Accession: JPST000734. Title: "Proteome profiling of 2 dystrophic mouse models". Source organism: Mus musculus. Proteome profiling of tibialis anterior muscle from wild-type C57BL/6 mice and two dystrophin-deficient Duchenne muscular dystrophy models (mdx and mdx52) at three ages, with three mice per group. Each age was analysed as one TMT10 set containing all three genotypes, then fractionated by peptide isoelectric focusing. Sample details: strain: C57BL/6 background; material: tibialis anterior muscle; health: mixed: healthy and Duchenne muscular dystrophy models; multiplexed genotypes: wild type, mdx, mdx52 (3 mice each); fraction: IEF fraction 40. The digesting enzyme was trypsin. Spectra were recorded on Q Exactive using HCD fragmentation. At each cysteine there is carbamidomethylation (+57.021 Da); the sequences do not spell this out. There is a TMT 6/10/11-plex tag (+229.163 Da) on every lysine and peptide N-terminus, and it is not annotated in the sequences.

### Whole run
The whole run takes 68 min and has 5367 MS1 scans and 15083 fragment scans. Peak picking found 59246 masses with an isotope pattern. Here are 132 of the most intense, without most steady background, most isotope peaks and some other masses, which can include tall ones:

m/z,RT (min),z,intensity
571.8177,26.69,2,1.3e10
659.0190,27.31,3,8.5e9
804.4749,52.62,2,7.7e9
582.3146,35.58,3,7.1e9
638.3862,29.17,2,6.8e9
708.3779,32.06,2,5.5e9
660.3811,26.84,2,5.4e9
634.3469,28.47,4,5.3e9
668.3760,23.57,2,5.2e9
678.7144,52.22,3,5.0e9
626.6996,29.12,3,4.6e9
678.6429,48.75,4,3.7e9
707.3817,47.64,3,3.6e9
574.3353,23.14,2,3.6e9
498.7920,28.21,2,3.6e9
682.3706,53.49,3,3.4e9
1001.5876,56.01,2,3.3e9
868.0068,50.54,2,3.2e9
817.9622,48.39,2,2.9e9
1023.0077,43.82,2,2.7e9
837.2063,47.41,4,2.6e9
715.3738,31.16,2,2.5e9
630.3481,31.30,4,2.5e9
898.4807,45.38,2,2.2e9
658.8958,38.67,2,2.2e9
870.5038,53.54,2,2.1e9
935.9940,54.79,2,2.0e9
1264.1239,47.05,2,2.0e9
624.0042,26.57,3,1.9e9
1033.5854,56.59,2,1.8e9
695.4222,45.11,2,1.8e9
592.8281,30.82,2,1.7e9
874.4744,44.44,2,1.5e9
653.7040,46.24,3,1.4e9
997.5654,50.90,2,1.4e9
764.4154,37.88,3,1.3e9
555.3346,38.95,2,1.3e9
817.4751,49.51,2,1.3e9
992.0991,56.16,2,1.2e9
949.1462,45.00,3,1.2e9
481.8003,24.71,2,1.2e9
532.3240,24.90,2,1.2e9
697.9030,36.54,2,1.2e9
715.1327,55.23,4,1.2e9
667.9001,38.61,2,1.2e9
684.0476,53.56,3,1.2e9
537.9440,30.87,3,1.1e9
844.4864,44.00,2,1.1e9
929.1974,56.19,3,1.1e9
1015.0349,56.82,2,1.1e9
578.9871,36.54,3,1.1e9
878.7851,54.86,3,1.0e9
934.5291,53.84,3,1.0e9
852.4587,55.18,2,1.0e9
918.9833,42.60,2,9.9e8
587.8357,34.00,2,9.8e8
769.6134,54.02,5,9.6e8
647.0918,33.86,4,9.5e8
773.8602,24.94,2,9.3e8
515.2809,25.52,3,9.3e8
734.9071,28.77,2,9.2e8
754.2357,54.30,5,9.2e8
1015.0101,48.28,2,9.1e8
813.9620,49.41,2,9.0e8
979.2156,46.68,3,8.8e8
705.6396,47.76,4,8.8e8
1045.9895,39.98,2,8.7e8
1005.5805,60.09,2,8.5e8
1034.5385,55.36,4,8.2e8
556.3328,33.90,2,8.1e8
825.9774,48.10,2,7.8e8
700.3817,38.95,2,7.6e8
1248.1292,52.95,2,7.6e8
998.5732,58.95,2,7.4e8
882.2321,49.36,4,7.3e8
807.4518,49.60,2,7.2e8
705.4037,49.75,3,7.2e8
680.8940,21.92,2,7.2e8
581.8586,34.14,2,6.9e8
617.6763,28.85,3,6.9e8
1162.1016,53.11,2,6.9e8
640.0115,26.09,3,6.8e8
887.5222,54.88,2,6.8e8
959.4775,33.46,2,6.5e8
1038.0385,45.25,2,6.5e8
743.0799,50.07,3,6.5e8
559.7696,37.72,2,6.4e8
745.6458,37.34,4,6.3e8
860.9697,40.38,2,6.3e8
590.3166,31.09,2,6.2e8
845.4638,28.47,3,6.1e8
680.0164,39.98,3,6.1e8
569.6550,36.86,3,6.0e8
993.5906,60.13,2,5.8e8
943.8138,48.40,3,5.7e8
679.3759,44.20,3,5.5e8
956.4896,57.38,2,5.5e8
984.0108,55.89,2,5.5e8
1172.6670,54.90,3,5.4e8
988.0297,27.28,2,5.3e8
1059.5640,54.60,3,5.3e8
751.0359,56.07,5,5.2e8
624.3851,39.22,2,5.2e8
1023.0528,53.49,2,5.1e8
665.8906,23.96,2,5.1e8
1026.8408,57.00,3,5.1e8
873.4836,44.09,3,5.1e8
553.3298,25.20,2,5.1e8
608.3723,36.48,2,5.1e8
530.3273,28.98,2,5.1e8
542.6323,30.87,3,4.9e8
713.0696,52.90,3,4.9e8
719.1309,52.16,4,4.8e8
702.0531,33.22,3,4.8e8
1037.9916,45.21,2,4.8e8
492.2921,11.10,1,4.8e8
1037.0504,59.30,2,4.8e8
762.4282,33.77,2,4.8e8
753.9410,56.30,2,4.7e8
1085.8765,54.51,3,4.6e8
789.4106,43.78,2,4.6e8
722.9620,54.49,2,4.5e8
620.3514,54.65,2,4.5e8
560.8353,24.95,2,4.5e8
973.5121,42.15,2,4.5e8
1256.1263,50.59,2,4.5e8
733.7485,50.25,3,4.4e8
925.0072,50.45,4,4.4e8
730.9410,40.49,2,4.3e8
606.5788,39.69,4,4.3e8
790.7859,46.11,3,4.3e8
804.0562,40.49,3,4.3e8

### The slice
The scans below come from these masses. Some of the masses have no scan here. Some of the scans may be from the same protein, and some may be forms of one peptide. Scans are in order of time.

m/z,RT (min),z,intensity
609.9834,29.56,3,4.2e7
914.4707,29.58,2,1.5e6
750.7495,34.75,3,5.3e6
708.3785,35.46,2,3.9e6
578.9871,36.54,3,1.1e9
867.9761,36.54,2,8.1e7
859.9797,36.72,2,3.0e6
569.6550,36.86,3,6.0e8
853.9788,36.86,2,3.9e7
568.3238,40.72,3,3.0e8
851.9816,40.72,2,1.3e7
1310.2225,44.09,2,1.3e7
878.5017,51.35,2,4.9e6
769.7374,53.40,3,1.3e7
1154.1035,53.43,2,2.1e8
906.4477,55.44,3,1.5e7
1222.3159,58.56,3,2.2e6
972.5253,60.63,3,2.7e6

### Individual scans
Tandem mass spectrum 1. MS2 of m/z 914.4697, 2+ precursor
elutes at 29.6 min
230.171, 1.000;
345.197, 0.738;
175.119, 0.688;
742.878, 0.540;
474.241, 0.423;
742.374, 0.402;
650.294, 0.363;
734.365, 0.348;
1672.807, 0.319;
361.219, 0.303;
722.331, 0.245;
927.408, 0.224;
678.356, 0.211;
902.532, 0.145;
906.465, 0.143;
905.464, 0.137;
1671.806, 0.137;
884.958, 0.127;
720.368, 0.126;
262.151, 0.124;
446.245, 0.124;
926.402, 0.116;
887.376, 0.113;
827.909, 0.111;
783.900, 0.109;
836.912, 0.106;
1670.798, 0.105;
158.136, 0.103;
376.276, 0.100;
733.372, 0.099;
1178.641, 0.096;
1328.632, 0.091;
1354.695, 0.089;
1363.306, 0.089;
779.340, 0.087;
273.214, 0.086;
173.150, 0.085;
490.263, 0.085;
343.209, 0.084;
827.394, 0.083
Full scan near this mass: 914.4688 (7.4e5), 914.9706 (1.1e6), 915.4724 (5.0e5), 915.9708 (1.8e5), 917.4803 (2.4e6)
ID: DEAKFECEVSR
Estimated confidence: 0.99
Other possibilities: nothing close
Protein: Titin (Ttn, A2ASS6)
Peaks accounted for: 175.119 y1 | 230.171 intact tag | 262.151 y2 | 343.209 y3-H2O | 345.197 b1 | 361.219 y3 | 446.245 a2 | 474.241 b2 | 490.263 y4 | 650.294 y5 | 733.372 y10-H2O²⁺ | 734.365 b8²⁺ | 742.374 y10²⁺ | 742.878 y10²⁺ M+1 | 779.340 y6 | 783.900 b9²⁺ | 902.532 b4 | 905.464 prec-H2O²⁺ | 926.402 y7 | 1178.641 b6 | 1354.695 y9

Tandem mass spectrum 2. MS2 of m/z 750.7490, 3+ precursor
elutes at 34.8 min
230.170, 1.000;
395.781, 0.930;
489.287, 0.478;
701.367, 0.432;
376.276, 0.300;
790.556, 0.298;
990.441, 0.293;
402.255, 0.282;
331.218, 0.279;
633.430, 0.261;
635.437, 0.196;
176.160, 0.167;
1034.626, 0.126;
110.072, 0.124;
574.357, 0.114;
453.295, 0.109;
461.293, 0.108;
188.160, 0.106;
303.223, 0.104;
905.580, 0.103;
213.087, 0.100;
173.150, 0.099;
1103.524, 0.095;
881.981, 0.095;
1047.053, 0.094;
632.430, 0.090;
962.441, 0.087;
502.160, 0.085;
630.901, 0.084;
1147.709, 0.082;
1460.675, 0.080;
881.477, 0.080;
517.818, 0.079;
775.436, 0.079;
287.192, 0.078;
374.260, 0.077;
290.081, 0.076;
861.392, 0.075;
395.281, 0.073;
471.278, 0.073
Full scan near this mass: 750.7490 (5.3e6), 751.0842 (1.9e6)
ID: TASPDCEIIEDGKK
Estimated confidence: 0.99
Other possibilities: nothing close
Protein: Titin (Ttn, A2ASS6)
Peaks accounted for: 213.087 internal PD | 230.170 intact tag | 290.081 internal CE | 303.223 a1 | 331.218 b1 | 374.260 a2 | 376.276 y1 | 395.781 y3²⁺ | 402.255 b2 | 453.295 y4²⁺ | 461.293 a3 | 471.278 b3-H2O | 489.287 b3 | 502.160 internal PDCE | 517.818 y5²⁺ | 574.357 y6²⁺ | 630.901 y7²⁺ | 701.367 b5 | 775.436 y9²⁺ | 790.556 y3 | 861.392 b6 | 881.477 y11²⁺ | 881.981 y11²⁺ M+1 | 905.580 y4 | 962.441 a7 | 990.441 b7 | 1034.626 y5 | 1103.524 b8 | 1147.709 y6 | 1460.675 b11

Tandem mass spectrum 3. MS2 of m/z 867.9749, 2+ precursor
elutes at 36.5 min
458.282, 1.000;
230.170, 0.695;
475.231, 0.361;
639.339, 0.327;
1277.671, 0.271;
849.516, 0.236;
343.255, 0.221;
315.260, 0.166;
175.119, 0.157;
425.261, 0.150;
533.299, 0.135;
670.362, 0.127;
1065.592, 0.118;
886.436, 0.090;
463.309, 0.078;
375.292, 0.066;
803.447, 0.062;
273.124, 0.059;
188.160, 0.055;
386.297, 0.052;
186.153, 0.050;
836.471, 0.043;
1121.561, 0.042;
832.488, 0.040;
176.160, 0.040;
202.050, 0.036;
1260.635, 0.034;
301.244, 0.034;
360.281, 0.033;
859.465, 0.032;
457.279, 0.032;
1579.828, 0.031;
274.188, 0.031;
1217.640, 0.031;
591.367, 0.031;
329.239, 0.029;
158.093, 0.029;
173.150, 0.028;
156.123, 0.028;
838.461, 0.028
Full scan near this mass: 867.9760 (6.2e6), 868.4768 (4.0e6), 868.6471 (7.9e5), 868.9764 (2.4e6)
ID: LDPDTDKW[+31.9898]VR
Estimated confidence: 0.90
Other possibilities: nothing close
Protein: Titin (Ttn, A2ASS6)
Peaks accounted for: 158.093 y1-NH3 | 175.119 y1 | 230.170 intact tag | 274.188 y2 | 315.260 a1 | 343.255 b1 | 458.282 b2 | 475.231 y3-NH3 | 533.299 y6²⁺ | 639.339 y8²⁺ | 670.362 b4 | 832.488 y4-NH3 | 849.516 y4 | 859.465 prec-NH3²⁺ | 886.436 b6 | 1065.592 y6 | 1260.635 y8-NH3 | 1277.671 y8

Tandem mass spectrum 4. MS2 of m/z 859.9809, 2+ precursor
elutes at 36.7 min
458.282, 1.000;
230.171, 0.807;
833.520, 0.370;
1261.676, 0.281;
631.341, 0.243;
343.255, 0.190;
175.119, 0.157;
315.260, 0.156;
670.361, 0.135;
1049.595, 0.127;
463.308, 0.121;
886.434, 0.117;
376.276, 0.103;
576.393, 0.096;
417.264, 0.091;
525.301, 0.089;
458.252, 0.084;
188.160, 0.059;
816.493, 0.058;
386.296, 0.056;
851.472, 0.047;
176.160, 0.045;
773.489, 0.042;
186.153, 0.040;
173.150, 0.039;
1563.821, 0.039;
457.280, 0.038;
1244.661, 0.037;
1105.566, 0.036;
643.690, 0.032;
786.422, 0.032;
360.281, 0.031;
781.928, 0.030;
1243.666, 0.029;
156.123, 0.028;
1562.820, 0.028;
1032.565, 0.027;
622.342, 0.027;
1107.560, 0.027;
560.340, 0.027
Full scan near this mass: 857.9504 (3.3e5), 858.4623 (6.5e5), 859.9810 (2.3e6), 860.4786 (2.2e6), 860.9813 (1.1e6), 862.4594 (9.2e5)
Compared with scan 3, this peptide measures about 15.99 Da lighter. The peaks in common include that scan's b1, b2, b4, b6 and y1. Moved by the same mass, divided by the ion's charge: scan 3's y4 to 833.520, y6 to 1049.595, y6²⁺ to 525.301, y8 to 1261.676, y8²⁺ to 631.341.
ID: LDPDTDKW[+15.9949]VR
Estimated confidence: 0.75
Other possibilities: none of these (0.25)
Protein: Titin (Ttn, A2ASS6), if the peptide is right
Peaks accounted for: 175.119 y1 | 230.171 intact tag | 315.260 a1 | 343.255 b1 | 458.252 y3-H2O | 458.282 b2 | 525.301 y6²⁺ | 560.340 internal KW[+15.9949] | 631.341 y8²⁺ | 670.361 b4 | 786.422 internal PDTDK | 816.493 y4-NH3 | 833.520 y4 | 851.472 prec-NH3²⁺ | 886.434 b6 | 1032.565 y6-NH3 | 1049.595 y6 | 1243.666 y8-H2O | 1244.661 y8-H2O M+1 | 1261.676 y8

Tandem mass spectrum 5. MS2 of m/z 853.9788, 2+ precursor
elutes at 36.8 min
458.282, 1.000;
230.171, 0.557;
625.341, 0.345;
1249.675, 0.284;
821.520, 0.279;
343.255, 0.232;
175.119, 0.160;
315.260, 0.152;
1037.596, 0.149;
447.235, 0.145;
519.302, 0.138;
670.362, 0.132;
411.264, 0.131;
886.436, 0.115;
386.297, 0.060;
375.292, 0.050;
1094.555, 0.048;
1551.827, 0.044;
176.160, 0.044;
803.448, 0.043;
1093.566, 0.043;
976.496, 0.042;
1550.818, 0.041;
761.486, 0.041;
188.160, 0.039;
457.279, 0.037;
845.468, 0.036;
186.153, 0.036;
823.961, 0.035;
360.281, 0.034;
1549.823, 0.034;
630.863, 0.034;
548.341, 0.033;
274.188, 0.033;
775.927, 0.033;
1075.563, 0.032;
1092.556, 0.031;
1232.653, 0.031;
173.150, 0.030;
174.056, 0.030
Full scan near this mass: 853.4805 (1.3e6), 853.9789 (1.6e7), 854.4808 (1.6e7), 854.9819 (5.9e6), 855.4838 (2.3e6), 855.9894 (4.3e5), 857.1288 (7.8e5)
Against scan 3, this peptide measures about 27.99 Da lighter. Recurring here: scan 3's b1, b2, b4, b6, y1 and y2. Shifted by that mass, divided by the ion's charge: scan 3's y4 to 821.520, y6 to 1037.596, y6²⁺ to 519.302, y8 to 1249.675, y8²⁺ to 625.341.
ID: LDPDTDKW[+3.9949]VR
Estimated confidence: 0.90
Other possibilities: nothing close
Protein: Titin (Ttn, A2ASS6)
Peaks accounted for: 175.119 y1 | 230.171 intact tag | 274.188 y2 | 315.260 a1 | 343.255 b1 | 447.235 y3-NH3 | 458.282 b2 | 519.302 y6²⁺ | 548.341 internal KW[+3.9949] | 625.341 y8²⁺ | 670.362 b4 | 821.520 y4 | 845.468 prec-NH3²⁺ | 886.436 b6 | 976.496 internal PDTDKW[+3.9949] | 1037.596 y6 | 1232.653 y8-NH3 | 1249.675 y8

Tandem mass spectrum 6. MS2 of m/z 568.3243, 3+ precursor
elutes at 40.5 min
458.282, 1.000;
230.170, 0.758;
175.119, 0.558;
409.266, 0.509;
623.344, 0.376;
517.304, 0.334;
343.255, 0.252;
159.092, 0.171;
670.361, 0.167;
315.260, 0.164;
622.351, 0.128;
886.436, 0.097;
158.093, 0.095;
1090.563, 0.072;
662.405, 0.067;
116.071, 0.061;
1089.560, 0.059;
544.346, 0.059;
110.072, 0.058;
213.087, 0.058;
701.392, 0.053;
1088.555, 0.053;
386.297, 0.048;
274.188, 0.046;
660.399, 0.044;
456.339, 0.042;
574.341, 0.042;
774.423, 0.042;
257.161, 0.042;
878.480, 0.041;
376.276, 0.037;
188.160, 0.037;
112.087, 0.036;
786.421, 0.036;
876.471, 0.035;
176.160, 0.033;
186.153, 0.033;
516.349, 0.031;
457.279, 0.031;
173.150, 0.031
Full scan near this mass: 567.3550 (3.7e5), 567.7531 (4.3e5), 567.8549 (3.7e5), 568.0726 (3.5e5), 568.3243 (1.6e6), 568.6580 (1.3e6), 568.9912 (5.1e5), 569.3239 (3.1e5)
Relative to scan 5, the neutral mass is about 3.99 Da lighter. Shared peaks include that scan's b1, b2, b4, b6, y1 and y2. Shifted by that mass, divided by the ion's charge: scan 5's y6²⁺ to 517.304, y8²⁺ to 623.344.
ID: LDPDTDKWVR
Estimated confidence: 0.99
Other possibilities: nothing close
Protein: Titin (Ttn, A2ASS6)
Peaks accounted for: 112.087 Imm-R-NH3 | 158.093 y1-NH3 | 159.092 Imm-W | 175.119 y1 | 213.087 internal DP | 230.170 intact tag | 257.161 y2-NH3 | 274.188 y2 | 315.260 a1 | 343.255 b1 | 409.266 y4²⁺ | 458.282 b2 | 516.349 internal KW-CO | 517.304 y6²⁺ | 544.346 internal KW | 574.341 internal TDK | 622.351 b7²⁺ | 623.344 y8²⁺ | 670.361 b4 | 786.421 internal PDTDK | 886.436 b6

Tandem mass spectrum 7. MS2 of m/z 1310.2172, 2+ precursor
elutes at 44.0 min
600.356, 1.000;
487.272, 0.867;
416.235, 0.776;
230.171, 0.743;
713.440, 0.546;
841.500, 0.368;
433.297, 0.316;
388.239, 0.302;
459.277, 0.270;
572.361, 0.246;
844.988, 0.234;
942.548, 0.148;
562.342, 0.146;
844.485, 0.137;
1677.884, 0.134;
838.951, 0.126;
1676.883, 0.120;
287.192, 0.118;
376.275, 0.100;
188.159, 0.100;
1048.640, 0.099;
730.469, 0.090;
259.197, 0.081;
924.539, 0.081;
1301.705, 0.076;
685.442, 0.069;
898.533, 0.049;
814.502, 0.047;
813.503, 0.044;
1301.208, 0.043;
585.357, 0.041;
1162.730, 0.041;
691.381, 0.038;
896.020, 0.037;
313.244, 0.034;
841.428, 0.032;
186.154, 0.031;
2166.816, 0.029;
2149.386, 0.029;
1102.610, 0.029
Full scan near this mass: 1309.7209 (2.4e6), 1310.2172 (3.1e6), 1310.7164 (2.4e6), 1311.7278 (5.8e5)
ID: GEALLQTPECEIKEEGK with an M+1 precursor
Estimated confidence: 0.99
Other possibilities: nothing close
Protein: Titin (Ttn, A2ASS6)
Peaks accounted for: 230.171 intact tag | 259.197 a1 | 287.192 b1 | 376.275 y1 | 388.239 a2 | 416.235 b2 | 433.297 y2 | 459.277 a3 | 487.272 b3 | 562.342 y3 | 572.361 a4 | 600.356 b4 | 685.442 a5 | 691.381 y4 | 713.440 b5 | 813.503 a6 | 814.502 a6 M+1 | 838.951 y10²⁺ | 841.500 b6 | 924.539 b7-H2O | 942.548 b7 | 1048.640 y5 | 1301.208 prec-NH3²⁺ | 1301.705 prec-NH3²⁺ M+1 | 1676.883 y10 | 1677.884 y10 M+1

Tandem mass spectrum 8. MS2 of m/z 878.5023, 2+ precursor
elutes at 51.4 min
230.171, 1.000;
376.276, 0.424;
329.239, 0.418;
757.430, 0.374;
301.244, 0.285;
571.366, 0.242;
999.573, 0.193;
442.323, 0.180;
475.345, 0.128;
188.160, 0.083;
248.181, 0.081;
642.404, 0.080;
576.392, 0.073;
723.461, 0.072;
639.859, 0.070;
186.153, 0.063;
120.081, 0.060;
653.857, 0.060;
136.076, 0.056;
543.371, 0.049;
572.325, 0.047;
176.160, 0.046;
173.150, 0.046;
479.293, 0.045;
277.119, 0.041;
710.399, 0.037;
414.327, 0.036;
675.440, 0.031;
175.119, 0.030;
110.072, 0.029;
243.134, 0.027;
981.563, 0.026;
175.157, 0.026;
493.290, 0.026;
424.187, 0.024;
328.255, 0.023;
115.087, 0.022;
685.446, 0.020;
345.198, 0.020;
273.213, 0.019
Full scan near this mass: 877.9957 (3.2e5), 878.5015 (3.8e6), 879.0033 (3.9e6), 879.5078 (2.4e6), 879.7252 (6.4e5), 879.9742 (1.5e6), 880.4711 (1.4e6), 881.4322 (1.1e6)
ID: VLEADP[+15.9949]YFTVK
Estimated confidence: 0.75
Other possibilities: none of these (0.25)
Protein: Titin (Ttn, A2ASS6), if the peptide is right
Peaks accounted for: 120.081 Imm-F | 136.076 Imm-Y | 230.171 intact tag | 243.134 internal LE | 277.119 internal P[+15.9949]Y | 301.244 a1 | 329.239 b1 | 376.276 y1 | 414.327 a2 | 424.187 internal P[+15.9949]YF | 442.323 b2 | 475.345 y2 | 543.371 a3 | 571.366 b3 | 576.392 y3 | 642.404 b4 | 723.461 y4 | 757.430 b5 | 981.563 y6-H2O | 999.573 y6

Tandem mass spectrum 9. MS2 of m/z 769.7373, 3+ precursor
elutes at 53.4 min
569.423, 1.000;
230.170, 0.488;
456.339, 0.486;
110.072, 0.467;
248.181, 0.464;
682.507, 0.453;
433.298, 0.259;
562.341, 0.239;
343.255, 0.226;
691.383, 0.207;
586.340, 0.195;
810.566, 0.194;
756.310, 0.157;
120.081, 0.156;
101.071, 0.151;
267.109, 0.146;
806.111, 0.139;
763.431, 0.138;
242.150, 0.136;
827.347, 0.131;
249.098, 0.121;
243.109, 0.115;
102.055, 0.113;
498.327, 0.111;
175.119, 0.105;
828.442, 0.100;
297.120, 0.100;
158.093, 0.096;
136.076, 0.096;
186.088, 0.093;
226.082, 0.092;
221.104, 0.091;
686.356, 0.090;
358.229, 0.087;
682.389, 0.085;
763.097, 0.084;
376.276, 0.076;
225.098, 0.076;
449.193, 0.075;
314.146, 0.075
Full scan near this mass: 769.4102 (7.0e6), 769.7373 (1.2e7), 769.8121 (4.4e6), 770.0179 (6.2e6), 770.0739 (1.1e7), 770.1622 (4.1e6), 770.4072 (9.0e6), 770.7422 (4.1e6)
ID: ILIIQNAQLEDAGSYNCR
Estimated confidence: 0.99
Other possibilities: nothing close
Protein: Titin (Ttn, A2ASS6)
Peaks accounted for: 101.071 Imm-Q | 102.055 Imm-E | 136.076 Imm-Y | 158.093 y1-NH3 | 175.119 y1 | 186.088 internal NA | 225.098 y3²⁺ | 230.170 intact tag | 242.150 internal IQ | 243.109 internal QN | 314.146 internal QNA | 343.255 b1 | 449.193 y3 | 456.339 b2 | 569.423 b3 | 682.507 b4 | 756.310 y6 | 810.566 b5 | 827.347 y7

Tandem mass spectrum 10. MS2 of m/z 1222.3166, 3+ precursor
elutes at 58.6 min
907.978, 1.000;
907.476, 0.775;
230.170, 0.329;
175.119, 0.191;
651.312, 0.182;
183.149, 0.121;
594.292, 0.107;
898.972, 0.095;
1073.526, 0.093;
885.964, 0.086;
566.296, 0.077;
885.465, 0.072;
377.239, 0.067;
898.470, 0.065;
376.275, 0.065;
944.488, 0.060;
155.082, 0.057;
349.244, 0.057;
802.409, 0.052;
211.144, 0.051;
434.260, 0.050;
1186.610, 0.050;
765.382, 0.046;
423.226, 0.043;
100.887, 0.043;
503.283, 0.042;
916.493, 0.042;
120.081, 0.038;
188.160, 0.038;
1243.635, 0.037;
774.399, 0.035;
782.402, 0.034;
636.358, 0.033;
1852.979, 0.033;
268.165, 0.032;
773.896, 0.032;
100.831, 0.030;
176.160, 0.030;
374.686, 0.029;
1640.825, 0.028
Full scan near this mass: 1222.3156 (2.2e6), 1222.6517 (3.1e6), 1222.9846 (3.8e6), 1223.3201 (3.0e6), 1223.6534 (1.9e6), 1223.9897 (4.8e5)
ID: FGCGPPVEIGPILAVDPLGPPTSPERLTYTER
Estimated confidence: 0.90
Other possibilities: nothing close
Protein: Titin (Ttn, A2ASS6)
Peaks accounted for: 120.081 Imm-F | 155.082 internal GP | 175.119 y1 | 183.149 internal PI-CO | 211.144 internal PI | 230.170 intact tag | 268.165 internal IGP | 349.244 a1 | 377.239 b1 | 423.226 internal PPVE | 434.260 b2 | 566.296 a3 | 594.292 b3 | 651.312 b4 | 765.382 y6-NH3 | 773.896 y13²⁺ | 774.399 y13²⁺ M+1 | 782.402 y6 | 802.409 y14²⁺ | 898.470 y16-H2O²⁺ | 898.972 y16-H2O²⁺ M+1 | 907.476 y16²⁺ | 907.978 y16²⁺ M+1 | 916.493 a7 | 944.488 b7 | 1073.526 b8 | 1186.610 b9 | 1243.635 b10

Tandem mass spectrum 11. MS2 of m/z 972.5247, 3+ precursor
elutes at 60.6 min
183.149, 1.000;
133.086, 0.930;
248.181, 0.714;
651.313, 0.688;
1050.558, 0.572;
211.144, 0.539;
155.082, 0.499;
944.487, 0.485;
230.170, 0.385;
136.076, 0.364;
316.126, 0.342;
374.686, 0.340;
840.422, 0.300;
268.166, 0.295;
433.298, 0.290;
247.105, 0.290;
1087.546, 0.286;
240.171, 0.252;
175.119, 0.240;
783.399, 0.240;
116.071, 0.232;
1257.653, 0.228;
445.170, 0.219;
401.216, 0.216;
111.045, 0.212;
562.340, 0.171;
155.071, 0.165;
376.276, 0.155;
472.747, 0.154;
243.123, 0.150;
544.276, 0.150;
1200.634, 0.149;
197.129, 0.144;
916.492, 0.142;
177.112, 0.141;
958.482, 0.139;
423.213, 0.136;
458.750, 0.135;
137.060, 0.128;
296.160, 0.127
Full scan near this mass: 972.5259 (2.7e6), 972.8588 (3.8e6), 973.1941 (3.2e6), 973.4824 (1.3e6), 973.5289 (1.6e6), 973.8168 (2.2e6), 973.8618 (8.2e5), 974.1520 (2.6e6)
ID: FGCGPPVE[+14.0157]IGPILAVDPLGPPTSPER
Estimated confidence: 0.40
Other possibilities: none of these (0.60)
Protein: Titin (Ttn, A2ASS6), if the peptide is right
Peaks accounted for: 175.119 y1 | 230.170 intact tag | 268.166 internal IGP | 296.160 internal PPT | 401.216 y3 | 651.313 b4 | 783.399 y7 | 840.422 y8 | 916.492 a7 | 944.487 b7 | 1050.558 y10 | 1087.546 b8 | 1200.634 b9 | 1257.653 b10

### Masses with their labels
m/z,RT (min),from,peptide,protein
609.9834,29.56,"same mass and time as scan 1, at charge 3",DEAKFECEVSR,Ttn
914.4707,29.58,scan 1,DEAKFECEVSR,Ttn
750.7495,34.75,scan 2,TASPDCEIIEDGKK,Ttn
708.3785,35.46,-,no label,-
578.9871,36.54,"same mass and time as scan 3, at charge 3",LDPDTDKW[+31.9898]VR,Ttn
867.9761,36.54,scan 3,LDPDTDKW[+31.9898]VR,Ttn
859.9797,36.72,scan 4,LDPDTDKW[+15.9949]VR (uncertain),"Ttn, if the peptide is right"
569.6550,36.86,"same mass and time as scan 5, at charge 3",LDPDTDKW[+3.9949]VR,Ttn
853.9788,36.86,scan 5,LDPDTDKW[+3.9949]VR,Ttn
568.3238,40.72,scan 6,LDPDTDKWVR,Ttn
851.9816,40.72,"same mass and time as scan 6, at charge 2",LDPDTDKWVR,Ttn
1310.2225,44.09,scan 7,GEALLQTPECEIKEEGK with an M+1 precursor,Ttn
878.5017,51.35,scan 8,VLEADP[+15.9949]YFTVK (uncertain),"Ttn, if the peptide is right"
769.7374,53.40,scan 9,ILIIQNAQLEDAGSYNCR,Ttn
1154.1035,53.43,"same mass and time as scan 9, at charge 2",ILIIQNAQLEDAGSYNCR,Ttn
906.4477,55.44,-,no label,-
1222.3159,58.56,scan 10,FGCGPPVEIGPILAVDPLGPPTSPERLTYTER,Ttn
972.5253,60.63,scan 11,FGCGPPVE[+14.0157]IGPILAVDPLGPPTSPER (only a guess),"Ttn, if the peptide is right"

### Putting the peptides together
- Scans 1, 2, 3, 5, 6, 7, 9 and 10: 6 peptides of Titin (Ttn, A2ASS6). These scans cover residues 13580-13593, 13644-13654, 13932-13948, 14307-14324, 15711-15720 and 17064-17095 of its 35213 residues. Scans 4, 8 and 11 may belong here too.